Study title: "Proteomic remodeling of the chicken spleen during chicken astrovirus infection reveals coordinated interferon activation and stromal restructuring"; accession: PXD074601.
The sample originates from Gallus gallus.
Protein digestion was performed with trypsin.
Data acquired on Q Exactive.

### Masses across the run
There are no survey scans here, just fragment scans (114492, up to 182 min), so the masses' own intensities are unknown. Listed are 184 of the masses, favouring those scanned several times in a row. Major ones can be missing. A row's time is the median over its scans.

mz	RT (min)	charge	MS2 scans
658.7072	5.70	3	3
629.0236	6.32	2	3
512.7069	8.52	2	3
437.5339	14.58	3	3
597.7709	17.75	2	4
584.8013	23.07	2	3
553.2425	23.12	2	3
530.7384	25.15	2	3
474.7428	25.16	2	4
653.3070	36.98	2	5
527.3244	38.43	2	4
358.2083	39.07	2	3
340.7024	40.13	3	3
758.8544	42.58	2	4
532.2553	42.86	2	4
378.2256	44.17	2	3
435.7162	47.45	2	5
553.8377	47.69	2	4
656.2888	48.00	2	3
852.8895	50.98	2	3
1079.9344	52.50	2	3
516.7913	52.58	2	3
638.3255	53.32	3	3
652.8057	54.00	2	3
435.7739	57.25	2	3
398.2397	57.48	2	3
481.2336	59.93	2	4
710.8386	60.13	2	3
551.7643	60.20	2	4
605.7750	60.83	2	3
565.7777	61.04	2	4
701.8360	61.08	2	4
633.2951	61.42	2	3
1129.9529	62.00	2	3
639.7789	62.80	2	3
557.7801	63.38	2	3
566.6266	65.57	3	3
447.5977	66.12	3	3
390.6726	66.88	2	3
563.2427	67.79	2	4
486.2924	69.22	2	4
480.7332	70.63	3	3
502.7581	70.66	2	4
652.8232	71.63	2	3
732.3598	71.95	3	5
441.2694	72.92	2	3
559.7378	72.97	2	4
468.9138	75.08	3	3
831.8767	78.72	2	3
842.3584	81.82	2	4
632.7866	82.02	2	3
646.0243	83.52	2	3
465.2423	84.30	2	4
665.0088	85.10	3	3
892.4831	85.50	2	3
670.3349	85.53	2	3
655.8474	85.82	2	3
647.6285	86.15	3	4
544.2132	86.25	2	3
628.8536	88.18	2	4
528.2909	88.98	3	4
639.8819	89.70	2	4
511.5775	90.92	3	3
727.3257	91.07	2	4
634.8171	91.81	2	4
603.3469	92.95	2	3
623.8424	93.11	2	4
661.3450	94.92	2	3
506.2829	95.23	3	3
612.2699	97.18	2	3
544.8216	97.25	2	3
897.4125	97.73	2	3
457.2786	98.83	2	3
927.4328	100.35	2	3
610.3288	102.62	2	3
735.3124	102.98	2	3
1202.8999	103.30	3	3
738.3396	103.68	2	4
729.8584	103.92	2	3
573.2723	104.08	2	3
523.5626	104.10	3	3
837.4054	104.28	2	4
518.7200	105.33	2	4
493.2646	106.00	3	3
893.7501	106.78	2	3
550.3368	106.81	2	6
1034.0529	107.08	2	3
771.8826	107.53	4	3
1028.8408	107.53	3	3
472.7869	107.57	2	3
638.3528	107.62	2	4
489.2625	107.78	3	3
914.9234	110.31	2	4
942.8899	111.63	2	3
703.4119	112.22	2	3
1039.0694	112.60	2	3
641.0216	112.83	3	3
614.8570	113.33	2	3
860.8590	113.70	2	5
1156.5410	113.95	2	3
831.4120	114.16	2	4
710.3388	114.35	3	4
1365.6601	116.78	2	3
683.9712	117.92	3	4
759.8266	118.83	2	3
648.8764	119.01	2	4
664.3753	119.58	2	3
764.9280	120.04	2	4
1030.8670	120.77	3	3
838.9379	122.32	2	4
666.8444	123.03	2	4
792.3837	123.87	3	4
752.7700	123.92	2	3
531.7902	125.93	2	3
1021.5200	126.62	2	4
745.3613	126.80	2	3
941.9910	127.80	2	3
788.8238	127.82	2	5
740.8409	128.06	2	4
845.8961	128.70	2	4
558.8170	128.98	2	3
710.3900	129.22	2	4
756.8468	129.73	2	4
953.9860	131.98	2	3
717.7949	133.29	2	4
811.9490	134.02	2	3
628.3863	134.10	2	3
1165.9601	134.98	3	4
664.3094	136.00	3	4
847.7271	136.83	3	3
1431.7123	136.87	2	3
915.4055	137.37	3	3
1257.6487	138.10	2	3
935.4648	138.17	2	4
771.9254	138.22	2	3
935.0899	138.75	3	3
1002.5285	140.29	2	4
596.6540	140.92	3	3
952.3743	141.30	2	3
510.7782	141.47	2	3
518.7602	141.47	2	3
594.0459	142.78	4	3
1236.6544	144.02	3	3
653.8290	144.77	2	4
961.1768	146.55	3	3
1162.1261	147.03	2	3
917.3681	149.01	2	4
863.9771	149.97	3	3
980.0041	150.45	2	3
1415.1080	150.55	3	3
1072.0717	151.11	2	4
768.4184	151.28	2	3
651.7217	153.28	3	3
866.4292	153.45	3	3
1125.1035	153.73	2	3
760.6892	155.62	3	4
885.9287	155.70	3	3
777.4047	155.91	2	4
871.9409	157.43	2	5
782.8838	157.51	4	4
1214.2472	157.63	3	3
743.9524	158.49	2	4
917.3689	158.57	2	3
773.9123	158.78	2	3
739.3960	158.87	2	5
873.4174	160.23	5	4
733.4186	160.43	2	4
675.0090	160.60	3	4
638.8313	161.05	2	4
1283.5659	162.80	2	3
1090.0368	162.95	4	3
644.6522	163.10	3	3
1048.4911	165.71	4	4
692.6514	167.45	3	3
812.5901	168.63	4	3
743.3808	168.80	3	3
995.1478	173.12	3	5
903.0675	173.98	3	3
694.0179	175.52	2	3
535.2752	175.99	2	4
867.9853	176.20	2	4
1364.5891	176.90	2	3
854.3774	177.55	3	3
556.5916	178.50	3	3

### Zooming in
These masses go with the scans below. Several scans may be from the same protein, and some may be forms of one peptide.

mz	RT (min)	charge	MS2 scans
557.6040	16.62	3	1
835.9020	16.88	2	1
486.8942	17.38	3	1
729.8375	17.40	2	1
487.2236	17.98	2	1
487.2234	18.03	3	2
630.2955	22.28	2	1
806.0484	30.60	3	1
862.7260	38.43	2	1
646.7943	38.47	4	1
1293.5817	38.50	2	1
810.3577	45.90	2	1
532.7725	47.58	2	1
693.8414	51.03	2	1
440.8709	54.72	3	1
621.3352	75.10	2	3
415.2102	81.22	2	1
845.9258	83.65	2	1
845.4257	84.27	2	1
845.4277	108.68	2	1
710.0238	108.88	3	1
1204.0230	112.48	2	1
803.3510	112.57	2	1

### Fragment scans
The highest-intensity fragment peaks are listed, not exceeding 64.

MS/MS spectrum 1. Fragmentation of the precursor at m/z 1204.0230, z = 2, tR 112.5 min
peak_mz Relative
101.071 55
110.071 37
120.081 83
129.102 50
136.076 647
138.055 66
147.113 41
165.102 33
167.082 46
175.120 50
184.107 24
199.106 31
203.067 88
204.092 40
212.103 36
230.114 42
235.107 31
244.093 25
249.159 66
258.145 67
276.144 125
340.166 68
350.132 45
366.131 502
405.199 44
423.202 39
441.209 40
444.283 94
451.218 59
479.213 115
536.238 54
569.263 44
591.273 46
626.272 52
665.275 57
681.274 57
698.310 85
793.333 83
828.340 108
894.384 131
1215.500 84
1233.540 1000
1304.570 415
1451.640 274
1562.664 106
Peak assignments: 101.071 is Q immonium, 120.081 is F immonium, 129.102 is y1-H2O+, 136.076 is Y immonium, 147.113 is y1+, 184.107 is internal PN-CO, 203.067 is b2+, 212.103 is internal PN, 230.114 is internal QT, 258.145 is y2-H2O+, 350.132 is internal SDF, 366.131 is b3+, 405.199 is y3+, 423.202 is internal FQF, 441.209 is internal PNQT, 451.218 is a4+, 479.213 is b4+, 536.238 is y4+, 569.263 is internal PNQTQ, 665.275 is y5+, 681.274 is b6+, 698.310 is internal PNQTQE, 793.333 is y6+, 828.340 is b7+, 894.384 is y7+, 1233.540 is y10+, 1304.570 is y11+, 1451.640 is y12+, 1562.664 is y13-NH3+
Top candidate: SDYISDFQFAPNQTQEMEEK
Reliability: very high
From: Erythrocyte membrane protein band 4.1 like 2 (EPB41L2, A0A8V0XJI5)

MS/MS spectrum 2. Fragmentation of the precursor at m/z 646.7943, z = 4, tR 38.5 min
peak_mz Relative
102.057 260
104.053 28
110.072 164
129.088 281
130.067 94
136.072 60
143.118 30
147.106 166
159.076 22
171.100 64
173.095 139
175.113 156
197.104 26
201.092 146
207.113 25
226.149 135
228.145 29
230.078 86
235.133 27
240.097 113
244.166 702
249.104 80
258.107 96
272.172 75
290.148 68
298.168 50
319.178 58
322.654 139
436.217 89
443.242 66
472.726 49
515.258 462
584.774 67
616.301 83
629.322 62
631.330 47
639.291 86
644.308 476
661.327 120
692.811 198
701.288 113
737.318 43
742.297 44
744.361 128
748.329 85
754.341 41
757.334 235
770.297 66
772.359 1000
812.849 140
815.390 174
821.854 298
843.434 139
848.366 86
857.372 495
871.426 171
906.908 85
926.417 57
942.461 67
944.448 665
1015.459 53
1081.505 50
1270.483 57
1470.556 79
Peak assignments: 102.057 is E immonium, 104.053 is M immonium, 110.072 is H immonium, 159.076 is internal TG, 228.145 is b2+, 240.097 is internal EQ-H2O, 244.166 is y2+, 258.107 is internal EQ, 322.654 is b6++, 436.217 is b8++, 472.726 is y9++, 515.258 is b5+, 584.774 is y11++, 692.811 is y13++, 744.361 is a7+, 748.329 is y14-H2O++, 754.341 is b7-H2O+, 757.334 is y14++, 772.359 is b7+, 812.849 is y15-H2O++, 821.854 is y15++, 843.434 is a8+, 848.366 is y16-H2O++, 857.372 is y16++, 871.426 is b8+, 906.908 is y17++, 942.461 is b9+, 944.448 is y9+, 1081.505 is y10+
Top candidate: RATGEEQVAEESESHPSEGMAQPK
Reliability: very high
From: Erythrocyte membrane protein band 4.1 like 2 (EPB41L2, A0A8V0XJI5)

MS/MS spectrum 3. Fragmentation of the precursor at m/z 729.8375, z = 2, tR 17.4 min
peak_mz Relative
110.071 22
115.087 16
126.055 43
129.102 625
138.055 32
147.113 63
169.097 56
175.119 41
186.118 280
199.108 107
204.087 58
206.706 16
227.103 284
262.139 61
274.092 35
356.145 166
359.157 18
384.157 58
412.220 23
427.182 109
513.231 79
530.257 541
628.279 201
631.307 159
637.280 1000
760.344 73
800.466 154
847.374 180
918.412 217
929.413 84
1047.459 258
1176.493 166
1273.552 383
Peak assignments: 129.102 is y1-H2O+, 147.113 is y1+, 169.097 is b2-NH3+, 199.108 is internal TP, 227.103 is internal PE, 262.139 is y2+, 356.145 is internal PEE, 359.157 is y3-NH3+, 412.220 is b4+, 427.182 is internal PEEA, 513.231 is y5-NH3+, 530.257 is y5+, 628.279 is y12-H2O++, 631.307 is y6+, 637.280 is y12++, 760.344 is y7+, 847.374 is y8+, 918.412 is y9+, 929.413 is b9+, 1047.459 is y10+, 1176.493 is y11+, 1273.552 is y12+
Top candidate: GKPEEASETPGNDK
Reliability: very high
From: Erythrocyte membrane protein band 4.1 like 2 (EPB41L2, A0A8V0XJI5)

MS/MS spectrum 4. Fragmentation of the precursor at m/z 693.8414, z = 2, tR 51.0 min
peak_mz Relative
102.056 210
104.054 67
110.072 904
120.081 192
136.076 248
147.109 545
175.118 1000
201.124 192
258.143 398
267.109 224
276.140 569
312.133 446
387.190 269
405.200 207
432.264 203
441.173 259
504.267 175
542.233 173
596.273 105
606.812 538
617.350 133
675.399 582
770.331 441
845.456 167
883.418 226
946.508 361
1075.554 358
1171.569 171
Peak assignments: 102.056 is E immonium, 110.072 is H immonium, 258.143 is y2-H2O+, 267.109 is internal HE, 312.133 is b3+, 387.190 is y3-H2O+, 405.200 is y3+, 441.173 is b4+, 504.267 is y4+, 606.812 is y10++, 617.350 is y5+, 770.331 is b7+, 845.456 is y7+, 883.418 is b8+, 946.508 is y8+, 1075.554 is y9+
Top candidate: SSHETLDIVEEK
Reliability: very high
From: Erythrocyte membrane protein band 4.1 like 2 (EPB41L2, A0A8V0XJI5)

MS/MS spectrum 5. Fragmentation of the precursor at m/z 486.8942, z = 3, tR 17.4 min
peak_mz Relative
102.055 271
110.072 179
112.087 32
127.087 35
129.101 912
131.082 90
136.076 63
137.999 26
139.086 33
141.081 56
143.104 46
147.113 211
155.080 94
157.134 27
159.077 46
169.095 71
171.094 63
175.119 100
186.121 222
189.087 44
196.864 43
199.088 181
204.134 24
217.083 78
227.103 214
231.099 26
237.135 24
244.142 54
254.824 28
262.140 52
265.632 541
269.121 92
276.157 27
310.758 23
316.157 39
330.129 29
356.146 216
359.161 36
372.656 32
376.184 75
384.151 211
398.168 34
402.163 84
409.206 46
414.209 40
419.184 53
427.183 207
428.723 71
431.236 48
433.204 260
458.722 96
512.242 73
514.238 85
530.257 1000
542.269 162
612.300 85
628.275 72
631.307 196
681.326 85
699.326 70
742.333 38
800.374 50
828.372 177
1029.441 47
Same neutral mass as scan 3, in a different charge state and at about the same time. The peaks in common include that scan's y1+, y2+, y5+ and y6+.
Peak assignments: 102.055 is E immonium, 127.087 is internal PG-CO, 129.101 is y1-H2O+, 131.082 is internal AS-CO, 147.113 is y1+, 155.080 is internal PG, 159.077 is internal AS, 169.095 is b2-NH3+, 186.121 is b2+, 189.087 is internal SE-CO, 217.083 is internal SE, 227.103 is internal PE, 231.099 is internal ET, 262.140 is y2+, 265.632 is y5++, 316.157 is y6++, 330.129 is internal EEA, 356.146 is internal PEE, 359.161 is y3-NH3+, 376.184 is y3+, 384.151 is internal PGND, 427.183 is internal PEEA, 433.204 is y4+, 512.242 is y5-H2O+, 530.257 is y5+, 612.300 is b6+, 628.275 is y12-H2O++, 631.307 is y6+, 681.326 is b7-H2O+, 699.326 is b7+, 742.333 is y7-H2O+, 800.374 is a8+, 828.372 is b8+, 1029.441 is y10-H2O+
Top candidate: GKPEEASETPGNDK
Reliability: very high
From: Erythrocyte membrane protein band 4.1 like 2 (EPB41L2, A0A8V0XJI5)

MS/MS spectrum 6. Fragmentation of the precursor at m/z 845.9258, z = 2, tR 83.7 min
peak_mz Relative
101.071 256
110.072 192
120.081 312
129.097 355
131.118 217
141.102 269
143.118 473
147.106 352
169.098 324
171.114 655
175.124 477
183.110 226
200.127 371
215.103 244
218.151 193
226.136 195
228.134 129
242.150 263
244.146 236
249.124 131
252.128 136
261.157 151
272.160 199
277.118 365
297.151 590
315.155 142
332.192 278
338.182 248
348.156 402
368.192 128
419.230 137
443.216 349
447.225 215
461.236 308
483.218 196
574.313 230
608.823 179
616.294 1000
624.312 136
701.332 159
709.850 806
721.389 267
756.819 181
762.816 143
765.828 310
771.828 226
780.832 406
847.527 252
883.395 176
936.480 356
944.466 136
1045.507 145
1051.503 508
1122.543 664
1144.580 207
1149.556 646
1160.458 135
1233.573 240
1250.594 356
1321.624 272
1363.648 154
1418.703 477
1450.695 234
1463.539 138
Peak assignments: 101.071 is Q immonium, 120.081 is F immonium, 143.118 is a2+, 171.114 is b2+, 218.151 is y2+, 272.160 is b3+, 332.192 is y3+, 368.192 is internal PAQA, 461.236 is y4+, 483.218 is internal PAQAD, 574.313 is y5+, 701.332 is y13-NH3++, 709.850 is y13++, 721.389 is y6+, 936.480 is y8+, 1051.503 is y9+, 1122.543 is y10+, 1233.573 is y11-NH3+, 1250.594 is y11+, 1321.624 is y12+, 1418.703 is y13+
Top candidate: GLTPAQADSQFLENAK isolated at M+1
Reliability: very high
From: Erythrocyte membrane protein band 4.1 like 2 (EPB41L2, A0A8V0XJI5)

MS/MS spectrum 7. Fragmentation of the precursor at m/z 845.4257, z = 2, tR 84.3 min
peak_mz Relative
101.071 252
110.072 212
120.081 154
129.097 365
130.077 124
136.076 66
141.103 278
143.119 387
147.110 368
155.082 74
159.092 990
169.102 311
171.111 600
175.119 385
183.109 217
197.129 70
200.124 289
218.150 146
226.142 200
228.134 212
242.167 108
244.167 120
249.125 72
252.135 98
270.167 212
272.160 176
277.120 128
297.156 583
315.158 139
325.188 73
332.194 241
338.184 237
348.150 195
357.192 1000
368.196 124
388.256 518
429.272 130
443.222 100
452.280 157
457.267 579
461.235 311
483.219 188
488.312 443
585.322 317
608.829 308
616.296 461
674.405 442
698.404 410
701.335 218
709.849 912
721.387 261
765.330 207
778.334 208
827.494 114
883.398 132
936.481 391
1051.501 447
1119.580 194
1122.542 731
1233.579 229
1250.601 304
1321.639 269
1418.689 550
Peak assignments: 101.071 is Q immonium, 120.081 is F immonium, 143.119 is a2+, 147.110 is y1+, 171.111 is b2+, 218.150 is y2+, 244.167 is a3+, 272.160 is b3+, 297.156 is internal PAQ, 332.194 is y3+, 443.222 is y4-H2O+, 461.235 is y4+, 483.219 is internal PAQAD, 701.335 is y13-NH3++, 709.849 is y13++, 721.387 is y6+, 936.481 is y8+, 1051.501 is y9+, 1122.542 is y10+, 1233.579 is y11-NH3+, 1250.601 is y11+, 1321.639 is y12+, 1418.689 is y13+
Top candidate: GLTPAQADSQFLENAK
Reliability: very high
From: Erythrocyte membrane protein band 4.1 like 2 (EPB41L2, A0A8V0XJI5)

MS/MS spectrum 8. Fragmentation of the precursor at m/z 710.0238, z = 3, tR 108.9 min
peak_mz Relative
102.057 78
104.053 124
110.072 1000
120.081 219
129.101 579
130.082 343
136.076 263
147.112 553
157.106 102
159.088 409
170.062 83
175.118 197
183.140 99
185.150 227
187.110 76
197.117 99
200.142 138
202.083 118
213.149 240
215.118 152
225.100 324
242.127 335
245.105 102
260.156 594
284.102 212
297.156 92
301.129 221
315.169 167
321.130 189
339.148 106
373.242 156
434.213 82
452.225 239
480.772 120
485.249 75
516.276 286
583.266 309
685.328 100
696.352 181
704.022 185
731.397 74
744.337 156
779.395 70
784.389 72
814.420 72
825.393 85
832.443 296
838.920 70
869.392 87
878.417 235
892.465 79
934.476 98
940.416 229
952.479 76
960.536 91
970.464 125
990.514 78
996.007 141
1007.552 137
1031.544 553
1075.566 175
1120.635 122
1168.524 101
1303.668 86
Peak assignments: 104.053 is M immonium, 110.072 is H immonium, 129.101 is y1-H2O+, 147.112 is y1+, 225.100 is b2+, 321.130 is b3-H2O+, 434.213 is b4-H2O+, 452.225 is b4+, 480.772 is y8++, 583.266 is b5+, 696.352 is b6+, 704.022 is parent-H2O+++, 731.397 is y6+, 814.420 is y7-H2O+, 825.393 is b7+, 832.443 is y7+, 838.920 is y14++, 869.392 is b15-H2O++, 940.416 is b8+, 952.479 is y16++, 960.536 is y8+, 996.007 is y17++, 1075.566 is y9+, 1168.524 is b10+, 1303.668 is y11+
Top candidate: HSNLMLEDLDKTQDDLLK
Reliability: very high
From: Erythrocyte membrane protein band 4.1 like 2 (EPB41L2, A0A8V0XJI5)

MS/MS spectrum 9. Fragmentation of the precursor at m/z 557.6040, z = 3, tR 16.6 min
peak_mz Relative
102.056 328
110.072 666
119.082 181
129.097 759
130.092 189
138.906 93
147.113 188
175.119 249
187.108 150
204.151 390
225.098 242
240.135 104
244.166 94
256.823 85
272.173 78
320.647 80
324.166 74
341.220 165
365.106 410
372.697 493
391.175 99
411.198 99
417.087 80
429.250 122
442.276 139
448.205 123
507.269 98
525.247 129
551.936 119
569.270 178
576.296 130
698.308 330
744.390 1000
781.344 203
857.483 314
Peak assignments: 102.056 is E immonium, 110.072 is H immonium, 147.113 is y1+, 187.108 is y2-NH3+, 225.098 is b2+, 324.166 is b3+, 372.697 is y7++, 391.175 is b8-H2O++, 411.198 is b4+, 448.205 is y4+, 551.936 is parent-NH3+++, 569.270 is b6+, 576.296 is y5+, 698.308 is b7+, 744.390 is y7+, 781.344 is b8-H2O+
Top candidate: HSVSSAETQPAKEDGK
Reliability: very high
From: Erythrocyte membrane protein band 4.1 like 2 (EPB41L2, A0A8V0XJI5)

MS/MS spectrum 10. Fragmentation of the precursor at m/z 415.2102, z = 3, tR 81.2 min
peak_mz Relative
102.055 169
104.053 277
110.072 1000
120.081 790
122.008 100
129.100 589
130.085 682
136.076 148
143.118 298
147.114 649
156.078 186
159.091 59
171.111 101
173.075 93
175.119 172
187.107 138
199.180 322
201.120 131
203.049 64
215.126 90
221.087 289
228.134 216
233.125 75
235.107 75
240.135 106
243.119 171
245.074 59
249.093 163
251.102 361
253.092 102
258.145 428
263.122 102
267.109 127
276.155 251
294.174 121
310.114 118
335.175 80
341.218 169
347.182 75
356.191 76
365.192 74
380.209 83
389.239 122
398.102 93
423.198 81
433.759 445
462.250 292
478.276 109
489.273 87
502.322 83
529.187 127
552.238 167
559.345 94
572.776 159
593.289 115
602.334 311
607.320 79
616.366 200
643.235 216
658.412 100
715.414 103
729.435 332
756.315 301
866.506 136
Peak assignments: 102.055 is E immonium, 110.072 is H immonium, 129.100 is y1-H2O+, 130.085 is y1-NH3+, 147.114 is y1+, 258.145 is y2-H2O+, 276.155 is y2+, 341.218 is internal LNL, 365.192 is internal HLN, 389.239 is y3+, 433.759 is y7++, 478.276 is internal HLNL, 489.273 is y8-H2O++, 502.322 is y4+, 529.187 is internal C[+45.9877]EHL, 572.776 is y9++, 616.366 is y5+, 866.506 is y7+
Top candidate: VC[+45.9877]EHLNLLEK
Reliability: very high
From: Erythrocyte membrane protein band 4.1 like 2 (EPB41L2, A0A8V0XJI5)

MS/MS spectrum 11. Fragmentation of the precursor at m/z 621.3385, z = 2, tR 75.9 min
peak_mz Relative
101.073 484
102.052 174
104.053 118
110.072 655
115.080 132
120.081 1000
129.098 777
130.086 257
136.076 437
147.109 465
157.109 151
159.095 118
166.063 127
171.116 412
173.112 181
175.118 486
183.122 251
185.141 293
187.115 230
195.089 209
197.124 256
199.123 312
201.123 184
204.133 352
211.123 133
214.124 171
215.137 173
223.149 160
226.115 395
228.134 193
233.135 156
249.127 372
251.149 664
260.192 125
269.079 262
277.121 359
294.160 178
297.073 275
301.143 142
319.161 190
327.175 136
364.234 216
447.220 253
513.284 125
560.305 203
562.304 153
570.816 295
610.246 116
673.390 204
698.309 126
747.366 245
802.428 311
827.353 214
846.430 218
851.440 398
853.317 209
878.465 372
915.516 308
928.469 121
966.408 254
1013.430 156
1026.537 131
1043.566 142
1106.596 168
Peak assignments: 130.086 is y1-NH3+, 204.133 is y2+, 319.161 is y3+, 447.220 is y4+, 513.284 is y9-H2O++, 560.305 is y5+, 562.304 is y10-NH3++, 570.816 is y10++, 673.390 is y6+, 802.428 is y7+, 915.516 is y8+, 1026.537 is y9-NH3+, 1043.566 is y9+
Top candidate: TPQLELIQDGK
Reliability: very high
From: Erythrocyte membrane protein band 4.1 like 2 (EPB41L2, A0A8V0XJI5)

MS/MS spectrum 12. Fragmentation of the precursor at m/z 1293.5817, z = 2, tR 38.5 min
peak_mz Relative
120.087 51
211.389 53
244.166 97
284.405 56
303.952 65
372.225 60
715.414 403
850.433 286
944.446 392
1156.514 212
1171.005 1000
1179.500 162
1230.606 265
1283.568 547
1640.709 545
Peak assignments: 244.166 is y2+, 372.225 is y3+, 944.446 is y9+, 1171.005 is b22++, 1283.568 is parent-H2O++, 1640.709 is b15+
Top candidate: RATGEEQVAEESESHPSEGMAQPK isolated at M+2
Reliability: low
From: Erythrocyte membrane protein band 4.1 like 2 (EPB41L2, A0A8V0XJI5), if the peptide is right

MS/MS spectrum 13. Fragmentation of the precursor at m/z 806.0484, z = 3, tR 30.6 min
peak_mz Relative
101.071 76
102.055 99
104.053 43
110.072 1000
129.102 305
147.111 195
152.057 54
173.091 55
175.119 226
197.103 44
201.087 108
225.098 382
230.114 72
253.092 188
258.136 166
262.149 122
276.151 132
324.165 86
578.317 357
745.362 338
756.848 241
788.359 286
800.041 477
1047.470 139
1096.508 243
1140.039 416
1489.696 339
Compared with scan 9, the neutral mass is about 745.33 Da heavier. Shared peaks include that scan's b2+, b3+ and y1+. Shifted by that mass, divided by the ion's charge: that scan's y7+ to 1489.696 (y13+ here), y7++ to 745.362 (y13++ here).
Peak assignments: 101.071 is Q immonium, 102.055 is E immonium, 104.053 is M immonium, 110.072 is H immonium, 129.102 is y1-H2O+, 147.111 is y1+, 173.091 is internal AE-CO, 197.103 is a2+, 201.087 is internal AE, 225.098 is b2+, 230.114 is internal TQ, 276.151 is y2+, 324.165 is b3+, 745.362 is y13++, 800.041 is parent-H2O+++, 1047.470 is y9-NH3+, 1096.508 is y20++, 1140.039 is y21++, 1489.696 is y13+
Top candidate: HSVSSAETQPAKEDGKEMEVEK
Reliability: high
From: Erythrocyte membrane protein band 4.1 like 2 (EPB41L2, A0A8V0XJI5)

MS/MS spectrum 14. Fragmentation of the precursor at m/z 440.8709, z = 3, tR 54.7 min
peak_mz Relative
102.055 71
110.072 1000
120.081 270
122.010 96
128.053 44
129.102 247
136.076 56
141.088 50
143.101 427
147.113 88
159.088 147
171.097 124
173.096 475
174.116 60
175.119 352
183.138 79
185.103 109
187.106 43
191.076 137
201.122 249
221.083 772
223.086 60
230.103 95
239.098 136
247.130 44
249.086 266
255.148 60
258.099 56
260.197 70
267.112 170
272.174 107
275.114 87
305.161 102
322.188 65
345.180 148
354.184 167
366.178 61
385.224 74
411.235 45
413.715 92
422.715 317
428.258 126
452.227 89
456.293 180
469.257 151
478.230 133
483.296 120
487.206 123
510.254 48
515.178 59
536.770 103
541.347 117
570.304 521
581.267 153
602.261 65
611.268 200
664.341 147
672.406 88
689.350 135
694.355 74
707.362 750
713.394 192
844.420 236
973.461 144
Peak assignments: 102.055 is E immonium, 110.072 is H immonium, 120.081 is F immonium, 175.119 is y1+, 305.161 is y2-NH3+, 322.188 is y2+, 345.180 is y5-H2O++, 354.184 is y5++, 366.178 is internal VEH, 422.715 is y6++, 452.227 is y3-NH3+, 469.257 is y3+, 478.230 is y7-H2O++, 515.178 is internal C[+45.9877]VEH, 536.770 is y8++, 570.304 is y4+, 602.261 is y9-H2O++, 611.268 is y9++, 689.350 is y5-H2O+, 707.362 is y5+, 844.420 is y6+, 973.461 is y7+
Top candidate: VC[+45.9877]VEHHTFFR
Reliability: very high
From: Erythrocyte membrane protein band 4.1 like 2 (EPB41L2, A0A8V0XJI5)

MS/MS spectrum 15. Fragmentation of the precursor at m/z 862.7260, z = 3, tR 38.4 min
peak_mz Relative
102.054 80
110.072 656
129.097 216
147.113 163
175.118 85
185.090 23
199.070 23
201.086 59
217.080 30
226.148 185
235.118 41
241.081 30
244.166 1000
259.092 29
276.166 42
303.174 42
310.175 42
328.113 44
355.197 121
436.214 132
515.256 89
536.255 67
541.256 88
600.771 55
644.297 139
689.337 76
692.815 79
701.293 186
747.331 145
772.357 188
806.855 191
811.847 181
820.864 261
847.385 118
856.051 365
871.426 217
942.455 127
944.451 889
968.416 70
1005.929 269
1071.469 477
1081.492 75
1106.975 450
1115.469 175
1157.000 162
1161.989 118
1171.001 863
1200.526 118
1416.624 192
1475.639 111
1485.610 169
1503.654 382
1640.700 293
Peak assignments: 102.054 is E immonium, 110.072 is H immonium, 147.113 is y1+, 185.090 is internal PS, 199.070 is internal ES-H2O, 201.086 is internal AE, 217.080 is internal ES, 235.118 is internal HP, 241.081 is internal EE-H2O, 244.166 is y2+, 259.092 is internal EE, 355.197 is y3-NH3+, 436.214 is b8++, 515.256 is b5+, 536.255 is b10++, 541.256 is y10++, 600.771 is b11++, 644.297 is b6+, 692.815 is y13++, 772.357 is b7+, 811.847 is b15-H2O++, 820.864 is b15++, 847.385 is y8+, 856.051 is parent-H2O+++, 871.426 is b8+, 942.455 is b9+, 944.451 is y9+, 968.416 is b18-H2O++, 1005.929 is b19++, 1071.469 is b20++, 1081.492 is y10+, 1106.975 is b21++, 1161.989 is b22-H2O++, 1171.001 is b22++, 1200.526 is b11+, 1416.624 is b13+, 1503.654 is b14+, 1640.700 is b15+
Top candidate: RATGEEQVAEESESHPSEGMAQPK isolated at M+2
Reliability: very high
From: Erythrocyte membrane protein band 4.1 like 2 (EPB41L2, A0A8V0XJI5)

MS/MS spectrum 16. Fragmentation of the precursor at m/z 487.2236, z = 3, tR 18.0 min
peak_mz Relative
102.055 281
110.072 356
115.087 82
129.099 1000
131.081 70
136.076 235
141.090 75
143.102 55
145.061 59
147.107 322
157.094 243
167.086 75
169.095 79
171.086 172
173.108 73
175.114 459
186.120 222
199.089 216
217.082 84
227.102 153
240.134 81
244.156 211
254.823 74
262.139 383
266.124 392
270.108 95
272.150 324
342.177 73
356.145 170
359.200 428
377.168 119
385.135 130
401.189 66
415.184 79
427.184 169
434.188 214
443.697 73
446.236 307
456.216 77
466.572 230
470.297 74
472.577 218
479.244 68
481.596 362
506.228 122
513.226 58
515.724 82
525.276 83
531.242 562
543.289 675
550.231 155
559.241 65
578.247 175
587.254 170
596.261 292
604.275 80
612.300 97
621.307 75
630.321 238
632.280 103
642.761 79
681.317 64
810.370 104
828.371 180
Relative to scan 5, the neutral mass is about 0.99 Da heavier. The peaks in common include scan 5's b2+, b6+, b8+ and y2+. Moved by the same mass, divided by the ion's charge: that scan's y3+ to 377.168, y4+ to 434.188, y5+ to 531.242, y5++ to 266.124, y6+ to 632.280.
Peak assignments: 102.055 is E immonium, 169.095 is b2-NH3+, 186.120 is b2+, 262.139 is y2+, 266.124 is y5++, 270.108 is internal PGN[+0.9840], 356.145 is internal PEE, 377.168 is y3+, 385.135 is internal PGN[+0.9840]D, 415.184 is internal SETP, 427.184 is internal PEEA, 434.188 is y4+, 456.216 is b9-H2O++, 513.226 is y5-H2O+, 515.724 is y10-H2O++, 531.242 is y5+, 612.300 is b6+, 632.280 is y6+, 681.317 is b7-H2O+, 810.370 is b8-H2O+, 828.371 is b8+
Top candidate: GKPEEASETPGN[+0.9840]DK
Reliability: very high
From: Erythrocyte membrane protein band 4.1 like 2 (EPB41L2, A0A8V0XJI5)

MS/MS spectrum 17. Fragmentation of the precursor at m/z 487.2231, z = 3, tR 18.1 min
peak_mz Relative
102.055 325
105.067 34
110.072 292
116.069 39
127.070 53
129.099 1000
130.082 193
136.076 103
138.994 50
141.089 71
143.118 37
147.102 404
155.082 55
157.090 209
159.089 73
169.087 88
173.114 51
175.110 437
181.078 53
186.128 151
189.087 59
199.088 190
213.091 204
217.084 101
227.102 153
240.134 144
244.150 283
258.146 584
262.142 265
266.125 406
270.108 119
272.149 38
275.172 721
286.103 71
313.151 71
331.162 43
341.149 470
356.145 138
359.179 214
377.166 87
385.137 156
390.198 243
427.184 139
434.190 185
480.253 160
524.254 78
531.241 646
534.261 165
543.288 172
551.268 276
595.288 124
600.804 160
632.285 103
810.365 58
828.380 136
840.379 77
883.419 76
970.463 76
Same precursor as scan 16 and at about the same time. Recurring here: scan 16's b8+, y2+, y3+, y4+, y5+, y5++ and y6+.
Peak assignments: 102.055 is E immonium, 189.087 is y3++, 262.142 is y2+, 266.125 is y5++, 377.166 is y3+, 434.190 is y4+, 531.241 is y5+, 632.285 is y6+, 810.365 is b8-H2O+, 828.380 is b8+
Top candidate: GKPEEASETPGN[+0.9840]DK
Reliability: moderate
From: Erythrocyte membrane protein band 4.1 like 2 (EPB41L2, A0A8V0XJI5), if the peptide is right

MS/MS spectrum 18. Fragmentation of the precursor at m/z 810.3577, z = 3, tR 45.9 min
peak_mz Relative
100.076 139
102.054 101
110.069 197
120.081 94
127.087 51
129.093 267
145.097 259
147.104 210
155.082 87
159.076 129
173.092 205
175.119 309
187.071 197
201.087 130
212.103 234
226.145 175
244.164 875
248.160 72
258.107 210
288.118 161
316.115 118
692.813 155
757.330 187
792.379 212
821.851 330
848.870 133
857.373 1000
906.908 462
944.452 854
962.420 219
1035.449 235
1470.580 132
Peak assignments: 102.054 is E immonium, 110.069 is H immonium, 145.097 is a2+, 155.082 is b2-H2O+, 159.076 is internal TG, 173.092 is b2+, 187.071 is internal GE, 201.087 is internal AE, 212.103 is b3-H2O+, 244.164 is y2+, 258.107 is internal EQ, 288.118 is internal TGE, 316.115 is internal GEE, 692.813 is y13++, 757.330 is y14++, 821.851 is y15++, 848.870 is y16-NH3++, 857.373 is y16++, 906.908 is y17++, 944.452 is y9+, 962.420 is y18-NH3++, 1035.449 is y19++
Top candidate: ATGEEQVAEESESHPSEGMAQPK isolated at M+1
Reliability: high
From: Erythrocyte membrane protein band 4.1 like 2 (EPB41L2, A0A8V0XJI5)

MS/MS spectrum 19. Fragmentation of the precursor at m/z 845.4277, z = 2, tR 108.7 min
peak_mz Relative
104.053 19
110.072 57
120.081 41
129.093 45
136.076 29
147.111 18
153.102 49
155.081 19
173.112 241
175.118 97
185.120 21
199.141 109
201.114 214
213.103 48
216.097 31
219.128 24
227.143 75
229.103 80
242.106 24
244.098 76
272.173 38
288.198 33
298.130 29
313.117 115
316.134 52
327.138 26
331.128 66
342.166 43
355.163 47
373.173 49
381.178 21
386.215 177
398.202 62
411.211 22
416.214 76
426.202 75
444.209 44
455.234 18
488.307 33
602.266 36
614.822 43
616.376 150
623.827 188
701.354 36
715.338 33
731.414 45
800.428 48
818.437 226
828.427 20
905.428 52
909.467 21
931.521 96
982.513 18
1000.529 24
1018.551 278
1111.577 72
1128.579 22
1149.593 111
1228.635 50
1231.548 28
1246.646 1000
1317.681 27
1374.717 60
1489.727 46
Peak assignments: 104.053 is M immonium, 175.118 is y1+, 216.097 is internal QS, 316.134 is internal PMS, 355.163 is b4-H2O+, 373.173 is b4+, 416.214 is a5+, 426.202 is b5-H2O+, 444.209 is b5+, 614.822 is y11-H2O++, 616.376 is y5+, 623.827 is y11++, 800.428 is y7-H2O+, 818.437 is y7+, 931.521 is y8+, 1018.551 is y9+, 1149.593 is y10+, 1228.635 is y11-H2O+, 1246.646 is y11+, 1317.681 is y12+, 1374.717 is y13+, 1489.727 is y14+
Top candidate: SLDGAPMSISDQSLLR
Reliability: very high
From: Erythrocyte membrane protein band 4.1 like 2 (EPB41L2, A0A8V0XJI5)
Another precursor seems to contribute: TTHFDILTAGAGPGSPDVVVTDPGGR [z=3] - 386.215 is y4+, 701.354 is y7+, 715.338 is b6+, 828.427 is b7+, 1111.577 is y11+

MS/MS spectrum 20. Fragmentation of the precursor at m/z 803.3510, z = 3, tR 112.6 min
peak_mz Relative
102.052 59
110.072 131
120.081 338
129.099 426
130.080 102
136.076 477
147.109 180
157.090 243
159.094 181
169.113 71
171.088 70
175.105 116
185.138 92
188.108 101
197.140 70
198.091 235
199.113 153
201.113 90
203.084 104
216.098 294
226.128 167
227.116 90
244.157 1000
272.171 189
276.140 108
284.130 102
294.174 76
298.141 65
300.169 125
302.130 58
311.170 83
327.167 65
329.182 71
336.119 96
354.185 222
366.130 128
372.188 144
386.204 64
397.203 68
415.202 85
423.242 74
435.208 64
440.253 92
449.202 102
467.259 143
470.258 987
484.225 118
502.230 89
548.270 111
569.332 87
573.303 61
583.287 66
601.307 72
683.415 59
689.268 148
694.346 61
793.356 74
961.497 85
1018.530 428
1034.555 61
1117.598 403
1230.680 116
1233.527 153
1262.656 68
Peak assignments: 120.081 is F immonium, 136.076 is Y immonium, 366.130 is b3+, 1233.527 is y10+
Top candidate: SDYISDFQFAPNQTQEMEEK isolated at M+1
Reliability: low
From: Erythrocyte membrane protein band 4.1 like 2 (EPB41L2, A0A8V0XJI5), if the peptide is right

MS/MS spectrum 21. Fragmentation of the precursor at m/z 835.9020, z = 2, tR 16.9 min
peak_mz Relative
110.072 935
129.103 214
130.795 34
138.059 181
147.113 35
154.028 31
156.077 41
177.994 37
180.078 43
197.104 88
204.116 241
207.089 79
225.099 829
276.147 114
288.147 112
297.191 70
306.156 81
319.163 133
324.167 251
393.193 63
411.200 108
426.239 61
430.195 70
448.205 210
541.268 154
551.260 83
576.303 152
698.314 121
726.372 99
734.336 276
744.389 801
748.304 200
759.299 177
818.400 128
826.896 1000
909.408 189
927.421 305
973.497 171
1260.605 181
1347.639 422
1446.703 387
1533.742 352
The same neutral mass as scan 9, in a different charge state and at about the same time. Recurring here: scan 9's b2+, b3+, b4+, b7+, y1+, y4+, y5+ and y7+.
Peak assignments: 110.072 is H immonium, 129.103 is y1-H2O+, 147.113 is y1+, 197.104 is a2+, 207.089 is b2-H2O+, 225.099 is b2+, 297.191 is internal PAK, 306.156 is b3-H2O+, 319.163 is y3+, 324.167 is b3+, 393.193 is b4-H2O+, 411.200 is b4+, 430.195 is y4-H2O+, 448.205 is y4+, 551.260 is b6-H2O+, 576.303 is y5+, 698.314 is b7+, 726.372 is y7-H2O+, 734.336 is b14++, 744.389 is y7+, 826.896 is parent-H2O++, 909.408 is b9-H2O+, 927.421 is b9+, 973.497 is y9+, 1260.605 is y12+, 1347.639 is y13+, 1446.703 is y14+, 1533.742 is y15+
Top candidate: HSVSSAETQPAKEDGK
Reliability: very high
From: Erythrocyte membrane protein band 4.1 like 2 (EPB41L2, A0A8V0XJI5)

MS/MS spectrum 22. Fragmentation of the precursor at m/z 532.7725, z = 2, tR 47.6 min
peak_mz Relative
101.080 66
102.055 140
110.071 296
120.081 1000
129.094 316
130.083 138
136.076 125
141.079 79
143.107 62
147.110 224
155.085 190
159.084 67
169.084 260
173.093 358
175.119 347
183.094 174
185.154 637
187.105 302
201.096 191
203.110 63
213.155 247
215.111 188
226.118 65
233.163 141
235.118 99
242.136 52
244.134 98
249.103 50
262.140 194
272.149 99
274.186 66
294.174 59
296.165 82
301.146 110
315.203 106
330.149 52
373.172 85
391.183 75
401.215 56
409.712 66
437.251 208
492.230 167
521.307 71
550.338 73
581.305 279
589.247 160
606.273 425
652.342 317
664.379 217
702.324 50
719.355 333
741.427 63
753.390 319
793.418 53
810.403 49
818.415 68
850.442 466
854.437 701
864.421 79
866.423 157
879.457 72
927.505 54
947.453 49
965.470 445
Peak assignments: 102.055 is E immonium, 136.076 is Y immonium, 175.119 is y1+, 187.105 is a2+, 274.186 is y2+, 437.251 is y3+, 550.338 is y4+, 664.379 is y5+, 793.418 is y6+, 850.442 is y7+, 947.453 is y8-H2O+, 965.470 is y8+
Top candidate: VDGENIYVR
Reliability: very high
From: Erythrocyte membrane protein band 4.1 like 2 (EPB41L2, A0A8V0XJI5)
Another precursor seems to contribute: EAFLNTEDK [z=2] - 262.140 is y2+, 391.183 is y3+, 492.230 is y4+, 606.273 is y5+, 719.355 is y6+, 866.423 is y7+

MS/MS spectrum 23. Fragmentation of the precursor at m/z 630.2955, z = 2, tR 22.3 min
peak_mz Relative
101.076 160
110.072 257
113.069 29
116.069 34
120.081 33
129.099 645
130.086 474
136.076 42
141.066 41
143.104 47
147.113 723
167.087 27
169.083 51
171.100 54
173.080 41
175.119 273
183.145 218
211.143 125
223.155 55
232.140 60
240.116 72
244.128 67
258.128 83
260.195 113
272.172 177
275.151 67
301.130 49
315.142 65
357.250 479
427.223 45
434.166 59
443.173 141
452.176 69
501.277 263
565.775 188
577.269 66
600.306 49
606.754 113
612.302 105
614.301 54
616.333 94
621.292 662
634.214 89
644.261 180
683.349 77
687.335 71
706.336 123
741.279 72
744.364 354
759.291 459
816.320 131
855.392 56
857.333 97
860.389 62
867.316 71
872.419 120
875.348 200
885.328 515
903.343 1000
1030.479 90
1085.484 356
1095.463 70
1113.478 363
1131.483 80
Peak assignments: 130.086 is y1-NH3+, 147.113 is y1+, 211.143 is internal PL, 260.195 is y2+, 357.250 is y3+, 443.173 is b9-H2O++, 452.176 is b9++, 565.775 is y11++, 616.333 is y6+, 621.292 is parent-H2O++, 644.261 is b6+, 741.279 is b7-H2O+, 759.291 is b7+, 816.320 is b8+, 860.389 is y8+, 875.348 is a9+, 885.328 is b9-H2O+, 903.343 is b9+, 1085.484 is a11+, 1095.463 is b11-H2O+, 1113.478 is b11+
Top candidate: EGGREDDGSPLK
Reliability: very high
From: Erythrocyte membrane protein band 4.1 like 2 (EPB41L2, A0A8V0XJI5)

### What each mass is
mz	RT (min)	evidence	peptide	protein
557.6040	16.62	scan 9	HSVSSAETQPAKEDGK	EPB41L2
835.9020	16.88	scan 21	HSVSSAETQPAKEDGK	EPB41L2
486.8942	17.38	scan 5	GKPEEASETPGNDK	EPB41L2
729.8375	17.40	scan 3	GKPEEASETPGNDK	EPB41L2
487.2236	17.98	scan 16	GKPEEASETPGN[+0.9840]DK	EPB41L2
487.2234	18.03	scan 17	GKPEEASETPGN[+0.9840]DK (uncertain)	EPB41L2, if the peptide is right
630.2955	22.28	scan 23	EGGREDDGSPLK	EPB41L2
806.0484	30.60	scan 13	HSVSSAETQPAKEDGKEMEVEK	EPB41L2
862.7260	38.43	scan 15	RATGEEQVAEESESHPSEGMAQPK isolated at M+2	EPB41L2
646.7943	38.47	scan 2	RATGEEQVAEESESHPSEGMAQPK	EPB41L2
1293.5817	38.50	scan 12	RATGEEQVAEESESHPSEGMAQPK isolated at M+2 (uncertain)	EPB41L2, if the peptide is right
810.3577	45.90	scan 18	ATGEEQVAEESESHPSEGMAQPK isolated at M+1	EPB41L2
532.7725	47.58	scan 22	VDGENIYVR	EPB41L2
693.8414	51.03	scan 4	SSHETLDIVEEK	EPB41L2
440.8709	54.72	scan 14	VC[+45.9877]VEHHTFFR	EPB41L2
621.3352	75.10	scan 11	TPQLELIQDGK	EPB41L2
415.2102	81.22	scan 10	VC[+45.9877]EHLNLLEK	EPB41L2
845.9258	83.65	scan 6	GLTPAQADSQFLENAK isolated at M+1	EPB41L2
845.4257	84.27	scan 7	GLTPAQADSQFLENAK	EPB41L2
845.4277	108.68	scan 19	SLDGAPMSISDQSLLR	EPB41L2
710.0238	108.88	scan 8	HSNLMLEDLDKTQDDLLK	EPB41L2
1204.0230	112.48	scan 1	SDYISDFQFAPNQTQEMEEK	EPB41L2
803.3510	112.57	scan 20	SDYISDFQFAPNQTQEMEEK isolated at M+1 (only a guess)	EPB41L2, if the peptide is right

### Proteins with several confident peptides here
- Scans 1, 2, 3, 4, 5, 6, 7, 8, 9, 10, 11, 13, 14, 15, 16, 18, 19, 21, 22 and 23: 15 peptides of Erythrocyte membrane protein band 4.1 like 2 (EPB41L2, A0A8V0XJI5). These scans cover residues 25-38, 102-125, 145-166, 228-237, 336-355, 365-380, 468-477, 531-546, 572-594, 600-626 and 718-729 of its 1039 residues. Scans 12, 17 and 20 may belong here too.